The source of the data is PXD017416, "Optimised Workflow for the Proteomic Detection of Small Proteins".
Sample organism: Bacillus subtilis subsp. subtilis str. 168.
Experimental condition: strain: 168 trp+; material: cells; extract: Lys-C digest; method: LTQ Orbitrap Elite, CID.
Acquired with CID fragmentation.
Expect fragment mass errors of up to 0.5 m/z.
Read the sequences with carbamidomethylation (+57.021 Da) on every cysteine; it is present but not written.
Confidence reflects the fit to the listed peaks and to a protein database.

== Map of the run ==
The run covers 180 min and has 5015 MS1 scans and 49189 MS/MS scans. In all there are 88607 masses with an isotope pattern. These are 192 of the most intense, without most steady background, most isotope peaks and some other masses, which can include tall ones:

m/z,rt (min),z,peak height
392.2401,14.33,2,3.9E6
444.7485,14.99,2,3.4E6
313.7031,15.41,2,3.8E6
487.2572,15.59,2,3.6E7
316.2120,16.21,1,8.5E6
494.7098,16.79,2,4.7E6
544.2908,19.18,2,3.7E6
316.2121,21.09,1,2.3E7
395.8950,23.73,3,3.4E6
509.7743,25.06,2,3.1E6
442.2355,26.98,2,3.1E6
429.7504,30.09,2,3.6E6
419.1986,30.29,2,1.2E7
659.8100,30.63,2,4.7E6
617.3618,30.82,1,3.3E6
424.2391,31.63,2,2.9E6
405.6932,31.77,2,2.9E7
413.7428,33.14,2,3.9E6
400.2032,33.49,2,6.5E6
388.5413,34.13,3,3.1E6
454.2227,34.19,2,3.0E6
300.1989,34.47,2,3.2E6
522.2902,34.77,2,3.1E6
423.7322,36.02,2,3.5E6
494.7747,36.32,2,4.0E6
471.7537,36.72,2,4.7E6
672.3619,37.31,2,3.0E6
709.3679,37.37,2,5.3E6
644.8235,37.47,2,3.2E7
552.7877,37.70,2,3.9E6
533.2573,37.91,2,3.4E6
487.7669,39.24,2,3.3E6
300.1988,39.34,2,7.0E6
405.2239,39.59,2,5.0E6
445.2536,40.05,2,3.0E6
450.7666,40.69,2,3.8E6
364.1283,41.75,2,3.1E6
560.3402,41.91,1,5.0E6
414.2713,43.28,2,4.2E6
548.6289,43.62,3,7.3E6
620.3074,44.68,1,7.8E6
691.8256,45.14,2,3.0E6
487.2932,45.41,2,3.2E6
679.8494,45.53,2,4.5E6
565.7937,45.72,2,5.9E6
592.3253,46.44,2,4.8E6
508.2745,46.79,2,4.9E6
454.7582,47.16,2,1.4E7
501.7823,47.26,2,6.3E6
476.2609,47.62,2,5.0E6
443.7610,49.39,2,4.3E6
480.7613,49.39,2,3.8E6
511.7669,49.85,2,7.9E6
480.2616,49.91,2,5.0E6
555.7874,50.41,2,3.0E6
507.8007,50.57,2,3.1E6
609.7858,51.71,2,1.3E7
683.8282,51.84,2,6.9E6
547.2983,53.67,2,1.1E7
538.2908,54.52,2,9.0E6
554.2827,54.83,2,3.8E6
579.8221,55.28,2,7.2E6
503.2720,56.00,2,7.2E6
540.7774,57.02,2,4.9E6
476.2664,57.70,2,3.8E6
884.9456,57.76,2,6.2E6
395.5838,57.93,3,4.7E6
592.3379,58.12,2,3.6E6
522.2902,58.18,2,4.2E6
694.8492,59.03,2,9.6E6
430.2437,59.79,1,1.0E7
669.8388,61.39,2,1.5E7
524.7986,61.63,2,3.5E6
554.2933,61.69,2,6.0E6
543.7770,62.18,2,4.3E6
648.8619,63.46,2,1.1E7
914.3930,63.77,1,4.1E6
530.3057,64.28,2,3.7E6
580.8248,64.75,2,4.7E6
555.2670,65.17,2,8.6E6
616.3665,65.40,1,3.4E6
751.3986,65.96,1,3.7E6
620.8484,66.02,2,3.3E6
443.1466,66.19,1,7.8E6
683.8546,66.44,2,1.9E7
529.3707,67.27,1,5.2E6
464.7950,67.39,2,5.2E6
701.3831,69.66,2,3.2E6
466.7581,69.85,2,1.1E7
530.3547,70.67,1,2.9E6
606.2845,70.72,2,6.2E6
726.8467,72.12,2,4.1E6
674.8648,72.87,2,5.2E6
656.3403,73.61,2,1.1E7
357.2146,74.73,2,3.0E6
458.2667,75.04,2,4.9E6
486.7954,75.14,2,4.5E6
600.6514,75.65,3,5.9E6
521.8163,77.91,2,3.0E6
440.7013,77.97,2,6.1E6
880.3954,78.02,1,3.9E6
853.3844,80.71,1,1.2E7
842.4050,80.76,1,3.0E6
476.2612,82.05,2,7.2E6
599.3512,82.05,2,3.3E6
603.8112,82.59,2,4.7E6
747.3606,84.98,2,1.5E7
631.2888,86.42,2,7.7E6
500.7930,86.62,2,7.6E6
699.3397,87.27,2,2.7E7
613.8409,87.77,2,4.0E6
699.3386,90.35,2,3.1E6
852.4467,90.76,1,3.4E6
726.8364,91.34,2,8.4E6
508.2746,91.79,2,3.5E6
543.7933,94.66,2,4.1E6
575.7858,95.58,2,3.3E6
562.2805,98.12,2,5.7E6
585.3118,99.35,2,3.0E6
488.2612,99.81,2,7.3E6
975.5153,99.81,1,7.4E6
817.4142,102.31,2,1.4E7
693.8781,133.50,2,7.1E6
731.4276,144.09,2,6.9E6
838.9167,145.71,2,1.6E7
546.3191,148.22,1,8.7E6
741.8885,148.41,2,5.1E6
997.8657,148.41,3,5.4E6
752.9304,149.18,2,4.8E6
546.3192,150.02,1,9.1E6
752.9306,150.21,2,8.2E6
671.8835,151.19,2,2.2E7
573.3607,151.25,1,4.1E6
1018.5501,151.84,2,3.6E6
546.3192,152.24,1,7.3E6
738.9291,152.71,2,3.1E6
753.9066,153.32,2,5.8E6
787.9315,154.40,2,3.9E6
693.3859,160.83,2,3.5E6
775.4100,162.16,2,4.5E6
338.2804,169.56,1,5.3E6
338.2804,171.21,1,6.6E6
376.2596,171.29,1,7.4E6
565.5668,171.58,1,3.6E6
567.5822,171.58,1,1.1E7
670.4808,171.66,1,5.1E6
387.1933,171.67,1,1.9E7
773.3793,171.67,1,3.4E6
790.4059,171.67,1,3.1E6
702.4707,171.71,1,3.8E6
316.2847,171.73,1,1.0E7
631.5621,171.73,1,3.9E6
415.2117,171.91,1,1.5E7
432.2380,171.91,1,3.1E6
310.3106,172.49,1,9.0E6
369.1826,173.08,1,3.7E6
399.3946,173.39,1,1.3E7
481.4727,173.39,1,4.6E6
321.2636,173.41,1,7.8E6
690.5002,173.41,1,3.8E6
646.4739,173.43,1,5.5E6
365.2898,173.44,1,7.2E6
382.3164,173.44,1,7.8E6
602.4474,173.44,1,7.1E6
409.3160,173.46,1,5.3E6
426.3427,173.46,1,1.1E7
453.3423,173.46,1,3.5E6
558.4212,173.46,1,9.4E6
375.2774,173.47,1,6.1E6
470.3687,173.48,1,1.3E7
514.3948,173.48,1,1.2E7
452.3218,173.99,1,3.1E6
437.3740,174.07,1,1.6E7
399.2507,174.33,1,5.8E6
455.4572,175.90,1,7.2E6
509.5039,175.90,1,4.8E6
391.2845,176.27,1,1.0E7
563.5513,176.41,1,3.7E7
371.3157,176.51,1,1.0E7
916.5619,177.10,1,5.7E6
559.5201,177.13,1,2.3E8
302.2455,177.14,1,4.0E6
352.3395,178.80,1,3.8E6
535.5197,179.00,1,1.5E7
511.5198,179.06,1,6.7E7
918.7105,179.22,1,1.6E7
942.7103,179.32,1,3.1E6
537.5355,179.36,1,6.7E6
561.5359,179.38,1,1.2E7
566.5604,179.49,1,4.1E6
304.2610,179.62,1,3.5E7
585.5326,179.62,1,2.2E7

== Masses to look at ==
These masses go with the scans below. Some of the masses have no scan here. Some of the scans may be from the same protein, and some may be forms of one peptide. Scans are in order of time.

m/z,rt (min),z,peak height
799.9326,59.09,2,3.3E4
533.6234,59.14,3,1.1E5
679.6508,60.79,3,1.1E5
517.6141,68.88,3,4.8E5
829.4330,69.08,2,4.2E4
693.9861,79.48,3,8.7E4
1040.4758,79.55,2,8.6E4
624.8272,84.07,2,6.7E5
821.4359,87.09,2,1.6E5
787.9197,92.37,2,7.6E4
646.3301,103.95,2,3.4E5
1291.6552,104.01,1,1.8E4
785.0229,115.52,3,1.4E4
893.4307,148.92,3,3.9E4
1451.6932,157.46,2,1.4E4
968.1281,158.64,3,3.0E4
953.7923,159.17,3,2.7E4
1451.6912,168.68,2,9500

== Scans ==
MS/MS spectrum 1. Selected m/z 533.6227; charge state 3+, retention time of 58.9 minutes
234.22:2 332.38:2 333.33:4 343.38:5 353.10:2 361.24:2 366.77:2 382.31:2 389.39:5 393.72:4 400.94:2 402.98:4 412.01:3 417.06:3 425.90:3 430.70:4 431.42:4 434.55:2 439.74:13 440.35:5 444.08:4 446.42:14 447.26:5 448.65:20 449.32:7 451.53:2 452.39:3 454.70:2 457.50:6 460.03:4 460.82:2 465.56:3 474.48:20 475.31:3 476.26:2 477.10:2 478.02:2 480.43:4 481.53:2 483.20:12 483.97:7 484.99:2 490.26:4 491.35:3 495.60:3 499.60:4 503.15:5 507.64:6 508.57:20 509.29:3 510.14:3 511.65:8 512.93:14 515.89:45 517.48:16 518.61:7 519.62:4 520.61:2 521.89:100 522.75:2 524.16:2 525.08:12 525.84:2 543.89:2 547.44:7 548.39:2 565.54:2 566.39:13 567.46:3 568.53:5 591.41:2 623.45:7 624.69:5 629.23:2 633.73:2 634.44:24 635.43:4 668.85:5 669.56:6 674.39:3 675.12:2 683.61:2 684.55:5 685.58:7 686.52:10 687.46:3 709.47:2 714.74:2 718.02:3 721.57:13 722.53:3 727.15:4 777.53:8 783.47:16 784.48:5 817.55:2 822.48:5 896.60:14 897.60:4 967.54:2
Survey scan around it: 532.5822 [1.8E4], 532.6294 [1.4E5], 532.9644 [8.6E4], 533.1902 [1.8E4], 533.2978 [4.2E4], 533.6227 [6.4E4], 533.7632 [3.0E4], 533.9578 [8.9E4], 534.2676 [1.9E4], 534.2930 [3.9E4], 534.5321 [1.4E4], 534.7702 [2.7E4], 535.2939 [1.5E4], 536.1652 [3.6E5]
Peptide: MIHLAPNTSSTIVSK
Confidence: secure, 99%
Competing matches: n/a
Peak labels: {"y6": 634.44, "b9-H2O^2": 474.48, "y10-H2O^2": 508.57, "y10^2": 517.48, "y4": 446.42, "y7": 721.57, "b5": 566.39, "b8^2": 439.74, "b9^2": 483.20, "b7": 777.53, "y5": 547.44, "y8": 822.48, "y4 13C": 447.26, "y3": 333.33, "b5 13C": 567.46, "y7 13C": 722.53, "y2": 234.22, "b3": 382.31}

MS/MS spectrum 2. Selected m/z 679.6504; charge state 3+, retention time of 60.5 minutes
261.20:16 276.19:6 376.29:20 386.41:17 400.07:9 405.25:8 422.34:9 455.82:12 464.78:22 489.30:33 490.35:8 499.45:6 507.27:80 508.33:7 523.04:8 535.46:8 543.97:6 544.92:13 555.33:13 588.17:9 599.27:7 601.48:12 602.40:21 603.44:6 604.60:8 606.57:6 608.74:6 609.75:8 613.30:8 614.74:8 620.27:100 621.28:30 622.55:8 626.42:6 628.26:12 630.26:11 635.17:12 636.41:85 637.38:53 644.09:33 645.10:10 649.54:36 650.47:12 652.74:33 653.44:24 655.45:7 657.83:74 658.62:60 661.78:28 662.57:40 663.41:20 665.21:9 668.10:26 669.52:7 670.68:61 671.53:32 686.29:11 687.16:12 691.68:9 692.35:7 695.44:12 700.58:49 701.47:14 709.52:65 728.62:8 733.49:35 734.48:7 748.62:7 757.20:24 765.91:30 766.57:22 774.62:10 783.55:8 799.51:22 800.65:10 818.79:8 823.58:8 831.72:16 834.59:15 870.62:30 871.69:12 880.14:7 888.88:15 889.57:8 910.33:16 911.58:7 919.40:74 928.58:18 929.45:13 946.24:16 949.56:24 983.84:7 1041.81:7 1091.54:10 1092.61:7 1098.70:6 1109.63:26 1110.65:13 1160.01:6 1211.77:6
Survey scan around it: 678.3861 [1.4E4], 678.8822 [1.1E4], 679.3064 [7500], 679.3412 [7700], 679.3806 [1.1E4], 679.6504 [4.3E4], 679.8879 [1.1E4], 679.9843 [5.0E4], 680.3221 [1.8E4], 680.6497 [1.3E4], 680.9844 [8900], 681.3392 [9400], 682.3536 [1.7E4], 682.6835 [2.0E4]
Peptide: AEGARSNIECDTLIMDNK
Confidence: secure, 99%
Competing matches: n/a
Peak labels: {"y5 or y10^2": 620.27, "y4": 507.27, "y16^2": 919.40, "b13^2": 709.52, "b13-H2O^2": 700.58, "y6": 733.49, "b12^2": 652.74, "b12-H2O^2": 644.09, "y4-H2O": 489.30, "b14^2": 765.91, "y9": 1109.63, "y8": 949.56, "b9^2": 464.78, "b8": 799.51, "b11^2 or y5-H2O": 602.40, "y3": 376.29, "b9": 928.58, "b15^2": 831.72, "b17^2": 946.24, "y2": 261.20, "y7": 834.59, "b16^2": 888.88, "b9 13C": 929.45, "y9^2 or b6-NH3": 555.33, "b10^2": 544.92, "y9 13C": 1110.65, "b9-H2O^2": 455.82, "b8 13C": 800.65, "y6 13C": 734.48, "b16-H2O^2": 880.14, "y4 13C": 508.33}

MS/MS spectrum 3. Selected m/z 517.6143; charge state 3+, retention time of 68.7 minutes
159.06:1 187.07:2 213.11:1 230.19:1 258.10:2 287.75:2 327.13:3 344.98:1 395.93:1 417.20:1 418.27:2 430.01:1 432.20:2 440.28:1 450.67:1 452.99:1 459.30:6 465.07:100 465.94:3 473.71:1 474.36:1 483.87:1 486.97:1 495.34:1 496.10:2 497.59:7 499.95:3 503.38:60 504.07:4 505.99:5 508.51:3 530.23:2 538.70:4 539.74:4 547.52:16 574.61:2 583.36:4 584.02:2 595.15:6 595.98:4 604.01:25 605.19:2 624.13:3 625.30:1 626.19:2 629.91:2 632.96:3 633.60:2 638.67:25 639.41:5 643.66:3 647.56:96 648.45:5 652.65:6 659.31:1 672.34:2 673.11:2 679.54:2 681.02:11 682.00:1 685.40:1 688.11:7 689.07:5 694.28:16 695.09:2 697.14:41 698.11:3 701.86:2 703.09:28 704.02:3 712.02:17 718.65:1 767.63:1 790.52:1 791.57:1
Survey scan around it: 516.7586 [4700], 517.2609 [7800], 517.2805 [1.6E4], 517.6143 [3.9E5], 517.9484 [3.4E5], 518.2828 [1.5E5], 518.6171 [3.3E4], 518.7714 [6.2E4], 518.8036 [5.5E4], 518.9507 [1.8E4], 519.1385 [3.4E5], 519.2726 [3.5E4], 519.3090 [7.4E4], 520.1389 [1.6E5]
Peptide: [+43.0058]-DVSIFRSERGLTK
Confidence: probable, 85%
Competing matches: n/a
Peak labels: {"y12^3 or y8-H2O^2": 465.07, "y11^2": 647.56, "y12^2": 697.14, "b12^2": 703.09, "y11-H2O^2 or y11-NH3^2": 638.67, "y10^2": 604.01, "b12-H2O^2 or b12-NH3^2": 694.28, "y9^2": 547.52, "b3-H2O": 327.13, "b2": 258.10}

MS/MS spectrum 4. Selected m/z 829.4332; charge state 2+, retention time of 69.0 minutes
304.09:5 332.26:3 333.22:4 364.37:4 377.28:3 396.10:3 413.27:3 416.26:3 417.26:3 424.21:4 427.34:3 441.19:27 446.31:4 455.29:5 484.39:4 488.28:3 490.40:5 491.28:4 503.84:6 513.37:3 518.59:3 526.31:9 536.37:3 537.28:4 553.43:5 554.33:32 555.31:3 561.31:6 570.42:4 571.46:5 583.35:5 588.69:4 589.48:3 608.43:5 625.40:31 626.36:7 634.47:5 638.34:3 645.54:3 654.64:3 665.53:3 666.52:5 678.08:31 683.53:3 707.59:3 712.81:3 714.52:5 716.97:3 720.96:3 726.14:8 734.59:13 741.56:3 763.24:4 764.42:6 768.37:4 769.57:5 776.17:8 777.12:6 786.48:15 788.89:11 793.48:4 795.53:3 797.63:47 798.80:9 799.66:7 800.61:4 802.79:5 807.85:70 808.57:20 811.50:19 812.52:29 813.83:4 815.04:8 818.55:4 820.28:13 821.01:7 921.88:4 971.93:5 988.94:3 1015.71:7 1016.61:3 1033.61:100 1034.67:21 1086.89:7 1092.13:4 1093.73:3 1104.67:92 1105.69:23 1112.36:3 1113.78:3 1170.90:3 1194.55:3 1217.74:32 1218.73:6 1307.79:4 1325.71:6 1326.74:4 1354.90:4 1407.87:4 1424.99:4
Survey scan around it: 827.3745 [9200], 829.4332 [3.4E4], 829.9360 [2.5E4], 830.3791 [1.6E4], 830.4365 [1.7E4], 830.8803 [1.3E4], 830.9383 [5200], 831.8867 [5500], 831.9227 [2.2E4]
Compared with scan 1, the neutral mass is about 59.01 Da heavier. Recurring here: that scan's y3, y4 and y6. Moved by the same mass: that scan's b3 to 441.19, b5 to 625.40.
Peptide: [+43.0058]-M[+15.9949]IHLAPNTSSTIVSK
Confidence: probable, 90%
Competing matches: n/a
Peak labels: {"y10": 1033.61, "y11": 1104.67, "y12": 1217.74, "b4": 554.33, "b5": 625.40, "y13^2": 678.08, "b3": 441.19, "y11 13C": 1105.69, "y10 13C": 1034.67, "p-H2O^2": 820.28, "y14^2": 734.59, "a4": 526.31, "b5 13C": 626.36, "b12": 1325.71, "y12 13C": 1218.73, "b2": 304.09, "y6": 634.47, "b12-H2O": 1307.79, "y4": 446.31, "b12 13C": 1326.74, "y3": 333.22, "b7-H2O": 818.55, "b4 13C": 555.31, "b4-H2O": 536.37, "b11-H2O": 1194.55, "a3": 413.27}

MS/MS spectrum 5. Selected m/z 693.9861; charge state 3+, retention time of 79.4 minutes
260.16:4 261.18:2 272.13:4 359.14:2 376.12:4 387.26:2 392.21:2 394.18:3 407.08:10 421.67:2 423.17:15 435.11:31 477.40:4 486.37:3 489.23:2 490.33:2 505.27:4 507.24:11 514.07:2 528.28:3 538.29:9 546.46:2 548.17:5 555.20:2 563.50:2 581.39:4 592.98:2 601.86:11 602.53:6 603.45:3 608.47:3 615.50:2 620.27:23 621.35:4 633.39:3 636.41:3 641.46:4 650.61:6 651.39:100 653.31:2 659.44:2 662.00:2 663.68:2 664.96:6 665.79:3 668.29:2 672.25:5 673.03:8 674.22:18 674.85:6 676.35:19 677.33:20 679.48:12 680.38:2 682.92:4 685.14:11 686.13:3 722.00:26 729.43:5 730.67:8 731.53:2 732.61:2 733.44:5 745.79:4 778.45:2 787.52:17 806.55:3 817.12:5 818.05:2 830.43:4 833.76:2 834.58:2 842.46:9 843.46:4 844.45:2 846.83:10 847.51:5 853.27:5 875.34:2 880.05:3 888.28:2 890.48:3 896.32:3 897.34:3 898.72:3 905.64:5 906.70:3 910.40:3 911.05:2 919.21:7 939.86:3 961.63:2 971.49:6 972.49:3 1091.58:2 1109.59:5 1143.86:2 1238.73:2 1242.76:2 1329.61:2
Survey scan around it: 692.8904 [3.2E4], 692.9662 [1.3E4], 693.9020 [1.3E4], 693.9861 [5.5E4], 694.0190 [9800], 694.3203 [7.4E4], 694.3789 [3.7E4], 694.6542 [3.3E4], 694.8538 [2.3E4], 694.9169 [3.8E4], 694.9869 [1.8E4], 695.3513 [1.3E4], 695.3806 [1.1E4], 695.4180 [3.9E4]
Against scan 2, this peptide measures about 43.01 Da heavier. The peaks in common include scan 2's y3, y4 and y9. Moved by the same mass, divided by the ion's charge: that scan's b8 to 842.46, b9 to 971.49, b9^2 to 486.37, b12^2 to 674.22, b13^2 to 730.67.
Peptide: [+43.0058]-AEGARSNIECDTLIMDNK
Confidence: probable, 85%
Competing matches: n/a
Peak labels: {"b13-H2O^2": 722.00, "y5": 620.27, "y11^2": 676.35, "b12^2": 674.22, "b14^2": 787.52, "y4": 507.24, "b8": 842.46, "b13^2": 730.67, "b9": 971.49, "b7": 729.43, "y9": 1109.59, "b8 13C": 843.46, "y5 13C": 621.35, "y3": 376.12, "b9^2": 486.37, "b9 13C": 972.49, "y15^2": 890.48, "b5": 528.28}

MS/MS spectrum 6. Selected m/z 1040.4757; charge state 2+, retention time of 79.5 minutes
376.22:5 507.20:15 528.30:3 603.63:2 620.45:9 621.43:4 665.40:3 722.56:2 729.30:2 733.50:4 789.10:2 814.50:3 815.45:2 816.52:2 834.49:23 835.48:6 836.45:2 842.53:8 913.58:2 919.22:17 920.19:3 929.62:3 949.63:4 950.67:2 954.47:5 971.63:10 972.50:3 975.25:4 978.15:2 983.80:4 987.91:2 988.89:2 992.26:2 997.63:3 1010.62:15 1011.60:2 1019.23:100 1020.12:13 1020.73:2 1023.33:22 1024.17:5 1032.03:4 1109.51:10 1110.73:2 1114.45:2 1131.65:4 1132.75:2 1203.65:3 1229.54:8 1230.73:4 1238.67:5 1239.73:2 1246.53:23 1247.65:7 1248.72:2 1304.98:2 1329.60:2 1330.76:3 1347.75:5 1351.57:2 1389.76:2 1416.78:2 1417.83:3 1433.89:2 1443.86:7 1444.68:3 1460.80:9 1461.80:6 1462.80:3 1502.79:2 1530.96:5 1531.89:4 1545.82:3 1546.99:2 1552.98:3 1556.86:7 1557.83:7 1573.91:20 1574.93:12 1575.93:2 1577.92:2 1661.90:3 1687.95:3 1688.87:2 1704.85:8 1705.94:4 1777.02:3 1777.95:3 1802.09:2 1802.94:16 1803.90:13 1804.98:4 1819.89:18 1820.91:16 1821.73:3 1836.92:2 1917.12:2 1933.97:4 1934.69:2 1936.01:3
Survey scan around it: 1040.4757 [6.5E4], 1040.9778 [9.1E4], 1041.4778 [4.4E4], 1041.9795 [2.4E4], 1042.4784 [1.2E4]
The same neutral mass as scan 5, at another charge and at about the same time. Shared peaks include scan 5's b5, b8, b9, y3, y4, y5 and y9.
Peptide: [+43.0058]-AEGARSNIECDTLIMDNK
Confidence: probable, 90%
Competing matches: n/a
Peak labels: {"y7": 834.49, "b11": 1246.53, "b14": 1573.91, "b16": 1819.89, "y16^2": 919.22, "b16-NH3": 1802.94, "b16 13C": 1820.91, "y4": 507.20, "b16-NH3 13C": 1803.90, "b14 13C": 1574.93, "y9": 1109.51, "b9": 971.63, "b13": 1460.80, "y5": 620.45, "b8": 842.53, "b11-NH3": 1229.54, "b15": 1704.85, "b14-NH3": 1556.86, "b11 13C": 1247.65, "b14-NH3 13C": 1557.83, "y7 13C": 835.48, "b13 13C": 1461.80, "b12": 1347.75, "y10": 1238.67, "y3": 376.22, "b9-NH3": 954.47, "b10": 1131.65, "y6": 733.50, "b15 13C": 1705.94, "y8": 949.63, "b11-NH3 13C": 1230.73, "b17": 1933.97, "y5 13C": 621.43, "b9 13C": 972.50, "a14": 1545.82, "b5": 528.30, "y13": 1552.98, "b15-NH3": 1687.95, "a8": 814.50, "b12-NH3": 1330.76, "y10 13C": 1239.73, "b10-NH3": 1114.45, "y8 13C": 950.67, "b10 13C": 1132.75, "b15-NH3 13C": 1688.87}

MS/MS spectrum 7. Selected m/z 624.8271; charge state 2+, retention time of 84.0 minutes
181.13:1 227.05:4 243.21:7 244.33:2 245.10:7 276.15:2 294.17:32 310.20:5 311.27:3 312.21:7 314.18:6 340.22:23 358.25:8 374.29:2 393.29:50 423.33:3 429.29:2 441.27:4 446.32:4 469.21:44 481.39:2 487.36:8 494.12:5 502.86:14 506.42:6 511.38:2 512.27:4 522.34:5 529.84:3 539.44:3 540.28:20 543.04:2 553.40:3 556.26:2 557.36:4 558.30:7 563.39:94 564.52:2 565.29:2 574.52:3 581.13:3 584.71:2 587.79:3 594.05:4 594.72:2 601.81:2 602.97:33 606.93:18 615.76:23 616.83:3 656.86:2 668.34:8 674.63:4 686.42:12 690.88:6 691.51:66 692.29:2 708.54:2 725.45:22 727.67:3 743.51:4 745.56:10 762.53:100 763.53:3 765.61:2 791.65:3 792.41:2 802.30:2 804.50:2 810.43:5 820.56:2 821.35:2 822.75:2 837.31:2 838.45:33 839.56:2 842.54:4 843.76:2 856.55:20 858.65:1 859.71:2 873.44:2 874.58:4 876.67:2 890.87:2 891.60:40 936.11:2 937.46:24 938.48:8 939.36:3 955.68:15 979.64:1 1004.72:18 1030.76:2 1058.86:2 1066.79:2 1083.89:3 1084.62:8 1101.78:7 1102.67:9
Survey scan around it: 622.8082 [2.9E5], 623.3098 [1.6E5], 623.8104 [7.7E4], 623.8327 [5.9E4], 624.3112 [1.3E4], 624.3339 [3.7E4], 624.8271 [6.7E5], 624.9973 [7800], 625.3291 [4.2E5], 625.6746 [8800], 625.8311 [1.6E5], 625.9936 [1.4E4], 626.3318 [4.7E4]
Peptide: EDLEAQGIVFK
Confidence: secure, 99%
Competing matches: n/a
Peak labels: {"y7": 762.53, "y5": 563.39, "y6": 691.51, "y3": 393.29, "b4-H2O": 469.21, "y8": 891.60, "b8-H2O": 838.45, "y2": 294.17, "b9-H2O": 937.46, "p-H2O^2": 615.76, "b3-H2O": 340.22, "b7-H2O": 725.45, "b5-H2O": 540.28, "b8": 856.55, "y9": 1004.72, "b9": 955.68, "y9^2": 502.86, "b6": 686.42, "y7-NH3": 745.56, "b10": 1102.67, "b4": 487.36, "b6-H2O": 668.34, "b9-H2O 13C": 938.48, "b3": 358.25, "b10-H2O": 1084.62, "b5": 558.30, "y10-H2O": 1101.78, "b2": 245.10, "y4": 506.42, "b7": 743.51, "y8^2": 446.32, "y8-NH3": 874.58, "y7 13C": 763.53, "y5 13C": 564.52}

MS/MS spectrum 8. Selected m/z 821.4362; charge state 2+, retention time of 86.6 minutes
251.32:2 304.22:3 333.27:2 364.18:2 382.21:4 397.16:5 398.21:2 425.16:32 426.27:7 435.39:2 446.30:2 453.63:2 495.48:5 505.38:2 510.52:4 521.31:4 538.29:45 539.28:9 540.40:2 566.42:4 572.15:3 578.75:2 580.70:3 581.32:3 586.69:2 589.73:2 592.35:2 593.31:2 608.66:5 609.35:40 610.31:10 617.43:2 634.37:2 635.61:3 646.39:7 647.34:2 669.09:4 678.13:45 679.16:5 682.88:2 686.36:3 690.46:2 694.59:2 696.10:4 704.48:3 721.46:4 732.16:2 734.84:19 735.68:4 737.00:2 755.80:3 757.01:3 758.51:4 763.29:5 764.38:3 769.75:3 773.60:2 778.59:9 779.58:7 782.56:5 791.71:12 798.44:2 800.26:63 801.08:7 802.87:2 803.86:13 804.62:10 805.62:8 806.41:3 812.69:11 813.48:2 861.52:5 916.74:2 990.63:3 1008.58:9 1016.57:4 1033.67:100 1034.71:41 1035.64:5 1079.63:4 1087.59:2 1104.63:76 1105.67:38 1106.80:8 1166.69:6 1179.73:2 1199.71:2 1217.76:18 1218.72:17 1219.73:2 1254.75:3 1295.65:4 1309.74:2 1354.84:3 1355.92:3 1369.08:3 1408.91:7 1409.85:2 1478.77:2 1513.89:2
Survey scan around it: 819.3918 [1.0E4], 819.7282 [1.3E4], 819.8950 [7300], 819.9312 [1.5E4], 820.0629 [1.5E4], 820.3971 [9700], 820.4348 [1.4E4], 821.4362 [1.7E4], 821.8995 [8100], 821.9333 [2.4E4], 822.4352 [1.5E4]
Relative to scan 4, the neutral mass is about 15.99 Da lighter. The peaks in common include that scan's y3, y4, y6, y10, y11, y12, y13^2 and y14^2. Shifted by that mass: that scan's b3 to 425.16, b4 to 538.29, b5 to 609.35, b12 to 1309.74.
Peptide: [+43.0058]-MIHLAPNTSSTIVSK
Confidence: probable, 85%
Competing matches: n/a
Peak labels: {"y10": 1033.67, "y11": 1104.63, "b4": 538.29, "y13^2": 678.13, "y10 13C": 1034.71, "b5": 609.35, "y11 13C": 1105.67, "b3": 425.16, "y14^2": 734.84, "y12": 1217.76, "y12 13C": 1218.72, "p-H2O^2": 812.69, "b5 13C": 610.31, "b4 13C": 539.28, "b9": 1008.58, "b3 13C": 426.27, "a3": 397.16, "y10-NH3": 1016.57, "y7": 721.46, "a5": 581.32, "y13": 1354.84, "y7-NH3": 704.48, "y12-H2O": 1199.71, "y6-NH3": 617.43, "b14-NH3": 1478.77, "y11-NH3": 1087.59, "y3": 333.27, "y6": 634.37, "b12": 1309.74, "y4": 446.30}

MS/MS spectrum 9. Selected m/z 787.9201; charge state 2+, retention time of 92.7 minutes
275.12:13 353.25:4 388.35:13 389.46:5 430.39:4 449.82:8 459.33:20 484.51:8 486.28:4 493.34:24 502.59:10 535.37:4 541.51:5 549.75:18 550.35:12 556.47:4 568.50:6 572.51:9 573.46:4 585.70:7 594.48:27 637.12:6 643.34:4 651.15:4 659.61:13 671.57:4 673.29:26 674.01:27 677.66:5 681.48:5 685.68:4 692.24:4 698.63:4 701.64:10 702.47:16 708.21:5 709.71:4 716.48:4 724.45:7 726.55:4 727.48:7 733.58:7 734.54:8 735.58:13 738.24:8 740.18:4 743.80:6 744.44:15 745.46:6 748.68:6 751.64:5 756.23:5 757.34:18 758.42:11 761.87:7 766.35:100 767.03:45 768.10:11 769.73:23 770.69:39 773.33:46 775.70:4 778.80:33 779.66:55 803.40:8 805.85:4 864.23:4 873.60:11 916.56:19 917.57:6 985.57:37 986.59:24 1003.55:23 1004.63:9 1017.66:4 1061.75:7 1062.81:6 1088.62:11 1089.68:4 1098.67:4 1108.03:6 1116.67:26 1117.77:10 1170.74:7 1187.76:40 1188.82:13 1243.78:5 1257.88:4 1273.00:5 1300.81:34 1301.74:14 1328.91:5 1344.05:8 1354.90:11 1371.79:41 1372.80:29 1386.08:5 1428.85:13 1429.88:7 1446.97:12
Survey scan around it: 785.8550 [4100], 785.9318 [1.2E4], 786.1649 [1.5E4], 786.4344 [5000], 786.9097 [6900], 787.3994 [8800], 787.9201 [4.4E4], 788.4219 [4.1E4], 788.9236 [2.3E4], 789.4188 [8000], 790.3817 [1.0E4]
Peptide: [+43.0058]-GEGARGMTLSIALAGK
Confidence: probable, 85%
Competing matches: n/a
Peak labels: {"b14": 1371.79, "b12": 1187.76, "b10-H2O": 985.57, "b13": 1300.81, "p-H2O^2": 778.80, "b14 13C": 1372.80, "b12^2": 594.48, "b11": 1116.67, "b10": 1003.55, "y5": 459.33, "b9": 916.56, "b7": 702.47, "b13 13C": 1301.74, "y7": 659.61, "b15": 1428.85, "y4": 388.35, "b12 13C": 1188.82, "y9": 873.60, "a11": 1088.62, "b11 13C": 1117.77, "y6": 572.51, "b8": 803.40, "y11": 1061.75, "b15 13C": 1429.88, "b12-NH3": 1170.74, "b9 13C": 917.57, "y11 13C": 1062.81, "y14-NH3": 1328.91, "a5": 486.28, "y6 13C": 573.46, "b11-H2O": 1098.67}

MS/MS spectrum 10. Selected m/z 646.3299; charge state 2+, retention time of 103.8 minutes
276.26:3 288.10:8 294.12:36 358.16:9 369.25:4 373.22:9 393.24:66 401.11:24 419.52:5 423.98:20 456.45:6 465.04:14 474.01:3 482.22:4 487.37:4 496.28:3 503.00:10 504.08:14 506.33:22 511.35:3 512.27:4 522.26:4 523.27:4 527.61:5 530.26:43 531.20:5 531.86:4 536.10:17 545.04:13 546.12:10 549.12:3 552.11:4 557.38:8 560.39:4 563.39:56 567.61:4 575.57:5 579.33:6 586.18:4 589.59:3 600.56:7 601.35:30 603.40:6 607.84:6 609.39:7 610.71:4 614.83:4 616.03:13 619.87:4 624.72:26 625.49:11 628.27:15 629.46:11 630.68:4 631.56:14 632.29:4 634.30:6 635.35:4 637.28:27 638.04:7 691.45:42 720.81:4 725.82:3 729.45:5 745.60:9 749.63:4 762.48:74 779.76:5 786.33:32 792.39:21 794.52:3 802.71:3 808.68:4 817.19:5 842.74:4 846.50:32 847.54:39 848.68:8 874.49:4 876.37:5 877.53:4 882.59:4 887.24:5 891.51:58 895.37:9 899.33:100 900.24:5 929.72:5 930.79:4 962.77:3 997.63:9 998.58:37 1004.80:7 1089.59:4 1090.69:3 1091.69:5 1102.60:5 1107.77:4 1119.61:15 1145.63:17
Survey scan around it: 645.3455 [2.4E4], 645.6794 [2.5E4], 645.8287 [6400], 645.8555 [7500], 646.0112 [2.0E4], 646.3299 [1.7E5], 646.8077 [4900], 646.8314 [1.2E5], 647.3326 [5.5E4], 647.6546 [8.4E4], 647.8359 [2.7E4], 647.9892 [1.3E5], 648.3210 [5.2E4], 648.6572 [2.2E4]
Relative to scan 7, the neutral mass is about 43.01 Da heavier. Shared peaks include that scan's y2, y3, y4, y5, y6, y7, y8 and y9^2. Shifted by that mass: that scan's b2 to 288.10, b3 to 401.11, b4 to 530.26, b5 to 601.35, b6 to 729.45.
Peptide: [+43.0058]-EDLEAQGIVFK
Confidence: probable, 90%
Competing matches: n/a
Peak labels: {"b8": 899.33, "y7": 762.48, "y3": 393.24, "y8": 891.51, "y5": 563.39, "b4": 530.26, "y6": 691.45, "b9": 998.58, "y2": 294.12, "b7": 786.33, "b5": 601.35, "p-H2O^2": 637.28, "b3": 401.11, "y4": 506.33, "b10": 1145.63, "y10": 1119.61, "y9^2": 503.00, "a3": 373.22, "b2": 288.10, "b6": 729.45, "b4 13C": 531.20, "b8 13C": 900.24, "y10-NH3": 1102.60, "b4-H2O": 512.27, "y8-NH3": 874.49}

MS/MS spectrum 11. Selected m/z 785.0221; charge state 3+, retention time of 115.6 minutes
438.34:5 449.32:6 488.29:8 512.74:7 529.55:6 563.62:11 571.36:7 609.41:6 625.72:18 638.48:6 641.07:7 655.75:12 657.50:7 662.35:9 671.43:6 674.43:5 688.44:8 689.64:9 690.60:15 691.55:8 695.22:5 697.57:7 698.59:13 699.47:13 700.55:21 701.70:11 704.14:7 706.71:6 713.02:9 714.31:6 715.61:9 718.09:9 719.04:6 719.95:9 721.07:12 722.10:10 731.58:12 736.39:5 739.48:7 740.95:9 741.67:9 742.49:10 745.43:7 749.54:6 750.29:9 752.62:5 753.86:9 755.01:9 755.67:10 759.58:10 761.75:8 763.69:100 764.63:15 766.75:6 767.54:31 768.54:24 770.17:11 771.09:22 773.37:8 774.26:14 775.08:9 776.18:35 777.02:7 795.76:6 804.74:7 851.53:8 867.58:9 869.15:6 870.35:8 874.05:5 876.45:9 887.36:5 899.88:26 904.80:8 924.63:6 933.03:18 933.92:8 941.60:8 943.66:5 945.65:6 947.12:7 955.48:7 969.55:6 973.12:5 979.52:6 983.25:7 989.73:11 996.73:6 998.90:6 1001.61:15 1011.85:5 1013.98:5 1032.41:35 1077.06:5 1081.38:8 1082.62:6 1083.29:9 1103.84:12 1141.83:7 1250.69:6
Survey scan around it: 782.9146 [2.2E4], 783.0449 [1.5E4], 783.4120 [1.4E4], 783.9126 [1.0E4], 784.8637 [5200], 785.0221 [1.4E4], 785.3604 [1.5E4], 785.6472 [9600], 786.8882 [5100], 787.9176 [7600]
Peptide: unassigned

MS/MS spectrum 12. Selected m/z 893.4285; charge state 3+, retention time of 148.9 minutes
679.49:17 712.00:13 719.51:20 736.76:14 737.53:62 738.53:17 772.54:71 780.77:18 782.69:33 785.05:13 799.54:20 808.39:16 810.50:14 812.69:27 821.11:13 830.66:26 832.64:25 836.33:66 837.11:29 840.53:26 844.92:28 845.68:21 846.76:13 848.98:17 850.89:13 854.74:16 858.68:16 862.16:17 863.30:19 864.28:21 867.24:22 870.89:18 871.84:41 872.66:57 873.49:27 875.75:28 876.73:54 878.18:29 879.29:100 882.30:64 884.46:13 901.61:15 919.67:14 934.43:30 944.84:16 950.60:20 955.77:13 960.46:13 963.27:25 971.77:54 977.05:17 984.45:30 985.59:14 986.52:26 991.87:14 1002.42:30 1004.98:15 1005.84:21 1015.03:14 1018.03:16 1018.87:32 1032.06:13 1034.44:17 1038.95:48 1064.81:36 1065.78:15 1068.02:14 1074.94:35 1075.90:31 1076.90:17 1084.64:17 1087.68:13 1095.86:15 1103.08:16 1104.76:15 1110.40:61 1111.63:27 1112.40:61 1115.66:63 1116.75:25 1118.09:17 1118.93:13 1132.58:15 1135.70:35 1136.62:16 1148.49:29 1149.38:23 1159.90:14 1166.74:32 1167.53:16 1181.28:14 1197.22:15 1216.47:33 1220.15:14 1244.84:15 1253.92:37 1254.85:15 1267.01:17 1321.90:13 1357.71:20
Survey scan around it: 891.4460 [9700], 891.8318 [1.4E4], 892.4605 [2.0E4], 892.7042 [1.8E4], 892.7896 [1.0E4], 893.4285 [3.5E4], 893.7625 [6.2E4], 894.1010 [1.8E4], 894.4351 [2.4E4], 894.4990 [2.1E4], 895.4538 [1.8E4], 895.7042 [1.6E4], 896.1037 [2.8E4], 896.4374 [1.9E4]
Peptide: [+43.0058]-GGYCRYTTIQNWANNVYNLVTK
Confidence: favoured, 70%
Competing matches: n/a
Peak labels: {"b12^2": 772.54, "y7": 836.33, "b9": 1115.66, "y6": 737.53, "b18^2": 1110.40, "b16^2": 971.77, "y9": 1064.81, "y10": 1135.70, "b20^2": 1216.47, "y13^2": 782.69, "b19^2": 1166.74, "b8": 1002.42, "b9 13C": 1116.75, "y8": 950.60, "b11": 1357.71, "b11^2": 679.49, "y6 13C": 738.53, "y10 13C": 1136.62, "y9 13C": 1065.78, "y11": 1321.90}

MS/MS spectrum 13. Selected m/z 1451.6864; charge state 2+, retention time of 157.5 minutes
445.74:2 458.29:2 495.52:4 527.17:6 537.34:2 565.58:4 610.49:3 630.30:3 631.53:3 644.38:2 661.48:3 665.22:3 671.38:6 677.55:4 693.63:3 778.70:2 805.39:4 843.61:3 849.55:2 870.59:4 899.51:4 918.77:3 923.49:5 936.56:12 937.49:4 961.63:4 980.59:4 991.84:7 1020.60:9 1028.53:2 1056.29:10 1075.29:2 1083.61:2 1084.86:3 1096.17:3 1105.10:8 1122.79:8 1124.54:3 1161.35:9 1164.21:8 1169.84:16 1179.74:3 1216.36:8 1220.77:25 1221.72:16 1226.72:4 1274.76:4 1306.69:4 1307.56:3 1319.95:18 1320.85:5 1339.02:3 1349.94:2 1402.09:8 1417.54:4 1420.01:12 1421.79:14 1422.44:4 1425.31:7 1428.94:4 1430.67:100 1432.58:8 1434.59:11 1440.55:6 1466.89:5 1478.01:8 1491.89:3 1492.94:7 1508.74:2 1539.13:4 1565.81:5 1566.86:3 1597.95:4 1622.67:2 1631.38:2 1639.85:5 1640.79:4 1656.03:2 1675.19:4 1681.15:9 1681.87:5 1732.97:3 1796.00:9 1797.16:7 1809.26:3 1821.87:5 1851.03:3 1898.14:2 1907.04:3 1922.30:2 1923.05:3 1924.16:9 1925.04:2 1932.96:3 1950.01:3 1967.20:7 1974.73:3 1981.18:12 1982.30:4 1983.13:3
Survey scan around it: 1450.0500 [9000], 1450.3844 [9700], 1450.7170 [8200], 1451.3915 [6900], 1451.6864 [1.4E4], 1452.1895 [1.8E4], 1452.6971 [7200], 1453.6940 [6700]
Peptide: [+43.0058]-GFGFIEVEGQDDVFVHFSAIQGEGFK
Confidence: favoured, 75%
Competing matches: n/a
Peak labels: {"y11": 1220.77, "y12": 1319.95, "y21^2": 1169.84, "y11 13C": 1221.72, "y9": 936.56, "y18": 1981.18, "y15": 1681.15, "y17": 1924.16, "y16": 1796.00, "y20^2": 1105.10, "b17": 1967.20, "y16 13C": 1797.16, "y13": 1466.89, "b5": 565.58, "y18 13C": 1982.30, "y9 13C": 937.49, "b9-H2O": 961.63, "y17-NH3": 1907.04, "b17-NH3": 1950.01, "y8": 849.55, "y10": 1083.61, "y7": 778.70, "y17 13C": 1925.04}

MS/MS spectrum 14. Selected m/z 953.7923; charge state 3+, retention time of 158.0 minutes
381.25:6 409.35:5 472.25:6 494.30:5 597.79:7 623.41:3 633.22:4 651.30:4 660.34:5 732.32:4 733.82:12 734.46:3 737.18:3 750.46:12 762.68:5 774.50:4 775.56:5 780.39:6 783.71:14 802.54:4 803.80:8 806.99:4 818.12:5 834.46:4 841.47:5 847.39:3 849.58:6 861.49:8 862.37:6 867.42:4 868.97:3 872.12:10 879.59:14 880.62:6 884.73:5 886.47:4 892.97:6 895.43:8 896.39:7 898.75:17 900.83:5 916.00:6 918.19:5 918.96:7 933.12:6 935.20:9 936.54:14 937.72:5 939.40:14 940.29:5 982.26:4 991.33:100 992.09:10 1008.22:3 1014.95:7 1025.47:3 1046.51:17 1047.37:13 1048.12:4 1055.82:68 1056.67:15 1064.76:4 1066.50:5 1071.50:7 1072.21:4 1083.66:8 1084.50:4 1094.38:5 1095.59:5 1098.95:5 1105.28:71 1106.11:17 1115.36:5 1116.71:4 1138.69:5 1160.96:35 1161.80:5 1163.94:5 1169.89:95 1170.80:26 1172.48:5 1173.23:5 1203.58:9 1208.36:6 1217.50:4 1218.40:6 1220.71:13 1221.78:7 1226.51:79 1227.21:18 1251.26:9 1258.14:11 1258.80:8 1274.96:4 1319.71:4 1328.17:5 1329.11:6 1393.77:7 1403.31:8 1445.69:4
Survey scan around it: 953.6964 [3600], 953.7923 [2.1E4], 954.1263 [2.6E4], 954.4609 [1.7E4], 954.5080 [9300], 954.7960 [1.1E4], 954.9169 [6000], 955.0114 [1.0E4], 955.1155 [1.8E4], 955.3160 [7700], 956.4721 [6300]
Peptide: GFGFIEVEGQDDVFVHFSAIQGEGFK
Confidence: secure, 99%
Competing matches: n/a
Peak labels: {"y18^2": 991.33, "y21^2": 1169.89, "y22^2": 1226.51, "y20^2": 1105.28, "y19^2": 1055.82, "b10-H2O or y19-H2O^2": 1046.51, "y16^2": 898.75, "y9 or b9": 936.54, "y14^2": 783.71, "b8": 879.59, "y11": 1220.71, "y13^2": 733.82, "b7": 750.46, "y11-NH3": 1203.58, "y25^3": 935.20, "b8-H2O": 861.49, "y10": 1083.66, "b13": 1393.77, "y11 13C": 1221.78, "b8 13C": 880.62, "y8": 849.58, "y24^2": 1328.17, "b4": 409.35, "b6": 651.30, "y12": 1319.71, "y10 13C": 1084.50}

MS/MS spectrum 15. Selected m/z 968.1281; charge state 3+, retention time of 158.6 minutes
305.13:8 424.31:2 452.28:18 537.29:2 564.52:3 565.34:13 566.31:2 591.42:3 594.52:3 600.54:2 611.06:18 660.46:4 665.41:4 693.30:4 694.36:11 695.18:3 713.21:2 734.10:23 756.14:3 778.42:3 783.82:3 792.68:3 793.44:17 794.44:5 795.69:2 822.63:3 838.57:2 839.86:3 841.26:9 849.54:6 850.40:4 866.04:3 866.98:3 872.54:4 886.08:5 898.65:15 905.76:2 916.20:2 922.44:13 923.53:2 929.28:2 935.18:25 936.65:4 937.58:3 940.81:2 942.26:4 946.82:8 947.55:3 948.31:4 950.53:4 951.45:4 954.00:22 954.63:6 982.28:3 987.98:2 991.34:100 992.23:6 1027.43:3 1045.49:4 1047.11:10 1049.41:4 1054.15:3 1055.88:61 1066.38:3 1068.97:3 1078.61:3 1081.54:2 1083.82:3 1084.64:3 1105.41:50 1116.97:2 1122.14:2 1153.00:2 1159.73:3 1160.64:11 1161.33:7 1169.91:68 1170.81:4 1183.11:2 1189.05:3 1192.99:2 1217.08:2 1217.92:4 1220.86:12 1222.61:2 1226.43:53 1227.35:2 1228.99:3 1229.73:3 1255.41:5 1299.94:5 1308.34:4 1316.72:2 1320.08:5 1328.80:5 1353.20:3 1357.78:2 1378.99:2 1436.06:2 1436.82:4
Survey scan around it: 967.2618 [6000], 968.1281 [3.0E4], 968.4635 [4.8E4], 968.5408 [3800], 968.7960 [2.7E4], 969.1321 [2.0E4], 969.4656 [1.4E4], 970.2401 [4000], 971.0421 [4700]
Compared with scan 14, the neutral mass is about 43.01 Da heavier. Shared peaks include that scan's y13^2, y16^2, y18^2, y19^2, y20^2, y21^2, y22^2 and y25^3. Moved by the same mass: that scan's b4 to 452.28, b6 to 694.36, b7 to 793.44, b8 to 922.44, b13 to 1436.82.
Peptide: [+43.0058]-GFGFIEVEGQDDVFVHFSAIQGEGFK
Confidence: probable, 90%
Competing matches: n/a
Peak labels: {"y18^2": 991.34, "y21^2": 1169.91, "y19^2": 1055.88, "y22^2": 1226.43, "y20^2": 1105.41, "y25^3": 935.18, "y13^2": 734.10, "b4": 452.28, "y11^2": 611.06, "b7": 793.44, "y16^2": 898.65, "b8": 922.44, "b5": 565.34, "y21-H2O^2": 1160.64, "b6": 694.36, "y15^2": 841.26, "b3": 305.13, "y8": 849.54, "b7 13C": 794.44, "y9": 936.65, "b13": 1436.82, "y6": 665.41, "y8 13C": 850.40, "y7": 778.42, "y9 13C": 937.58, "b6 13C": 695.18, "b8 13C": 923.53, "b5 13C": 566.31, "b11": 1222.61, "y5": 537.29}

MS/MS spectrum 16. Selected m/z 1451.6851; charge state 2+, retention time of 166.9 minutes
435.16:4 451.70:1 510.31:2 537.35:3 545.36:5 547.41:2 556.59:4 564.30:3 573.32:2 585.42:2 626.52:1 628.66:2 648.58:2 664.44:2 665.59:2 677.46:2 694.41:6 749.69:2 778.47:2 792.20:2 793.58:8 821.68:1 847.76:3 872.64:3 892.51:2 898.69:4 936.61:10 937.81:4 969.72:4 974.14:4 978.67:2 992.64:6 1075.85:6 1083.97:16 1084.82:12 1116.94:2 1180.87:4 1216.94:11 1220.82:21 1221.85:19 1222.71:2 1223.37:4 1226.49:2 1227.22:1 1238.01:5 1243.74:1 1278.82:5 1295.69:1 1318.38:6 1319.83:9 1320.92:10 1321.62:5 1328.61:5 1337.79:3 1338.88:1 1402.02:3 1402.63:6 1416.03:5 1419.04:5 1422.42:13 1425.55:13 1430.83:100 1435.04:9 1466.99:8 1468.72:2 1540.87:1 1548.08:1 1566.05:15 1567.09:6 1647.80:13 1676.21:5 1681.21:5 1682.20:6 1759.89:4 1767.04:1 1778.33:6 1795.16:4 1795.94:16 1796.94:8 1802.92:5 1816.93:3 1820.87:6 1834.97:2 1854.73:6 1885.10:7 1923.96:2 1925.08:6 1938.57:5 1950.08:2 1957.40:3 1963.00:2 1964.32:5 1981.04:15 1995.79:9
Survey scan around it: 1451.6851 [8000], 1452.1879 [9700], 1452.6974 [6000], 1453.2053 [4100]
The same neutral mass as scan 15, at another charge, but 8 min later. The peaks in common include scan 15's b6, b7, y6, y7, y9, y16^2 and y22^2.
Peptide: [+43.0058]-GFGFIEVEGQDDVFVHFSAIQGEGFK
Confidence: favoured, 75%
Competing matches: n/a
Peak labels: {"y11": 1220.82, "y11 13C": 1221.85, "y16": 1795.94, "y10": 1083.97, "y18": 1981.04, "y14": 1566.05, "y10 13C": 1084.82, "y9": 936.61, "b12-NH3": 1320.92, "y12": 1319.83, "y16 13C": 1796.94, "y13": 1466.99, "b7": 793.58, "b6": 694.41, "y14 13C": 1567.09, "b16-NH3": 1802.92, "y16^2": 898.69, "y25^2": 1402.02, "b12": 1337.79, "y17": 1923.96, "y22^2": 1226.49, "b5-H2O": 547.41, "y6": 665.59, "y6-NH3": 648.58, "y7": 778.47, "b12 13C": 1338.88}

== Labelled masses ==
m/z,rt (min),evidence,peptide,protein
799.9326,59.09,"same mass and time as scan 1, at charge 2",MIHLAPNTSSTIVSK,sufB
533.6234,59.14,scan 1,MIHLAPNTSSTIVSK,sufB
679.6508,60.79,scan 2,AEGARSNIECDTLIMDNK,sufB
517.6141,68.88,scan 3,[+43.0058]-DVSIFRSERGLTK,sufB
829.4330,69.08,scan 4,[+43.0058]-M[+15.9949]IHLAPNTSSTIVSK,sufB
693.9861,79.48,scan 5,[+43.0058]-AEGARSNIECDTLIMDNK,sufB
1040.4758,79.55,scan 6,[+43.0058]-AEGARSNIECDTLIMDNK,sufB
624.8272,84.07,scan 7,EDLEAQGIVFK,sufB
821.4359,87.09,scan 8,[+43.0058]-MIHLAPNTSSTIVSK,sufB
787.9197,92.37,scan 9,[+43.0058]-GEGARGMTLSIALAGK,sufB
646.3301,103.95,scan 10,[+43.0058]-EDLEAQGIVFK,sufB
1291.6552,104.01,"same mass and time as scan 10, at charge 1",[+43.0058]-EDLEAQGIVFK,sufB
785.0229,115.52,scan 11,unknown,-
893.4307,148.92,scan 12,[+43.0058]-GGYCRYTTIQNWANNVYNLVTK (uncertain),"sufB, if the peptide is right"
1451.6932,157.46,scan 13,[+43.0058]-GFGFIEVEGQDDVFVHFSAIQGEGFK (uncertain),"cspB, if the peptide is right"
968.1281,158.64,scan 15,[+43.0058]-GFGFIEVEGQDDVFVHFSAIQGEGFK,cspB
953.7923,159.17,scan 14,GFGFIEVEGQDDVFVHFSAIQGEGFK,cspB
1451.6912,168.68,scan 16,[+43.0058]-GFGFIEVEGQDDVFVHFSAIQGEGFK (uncertain),"cspB, if the peptide is right"

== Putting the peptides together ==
- Scans 1, 2, 3, 4, 5, 6, 7, 8, 9 and 10: 5 peptides of Iron-sulfur cluster assembly protein SufB (sufB, O32162). These scans cover residues 19-31, 134-144, 306-321, 331-345 and 366-383 of its 465 residues. Scan 12 may belong here too.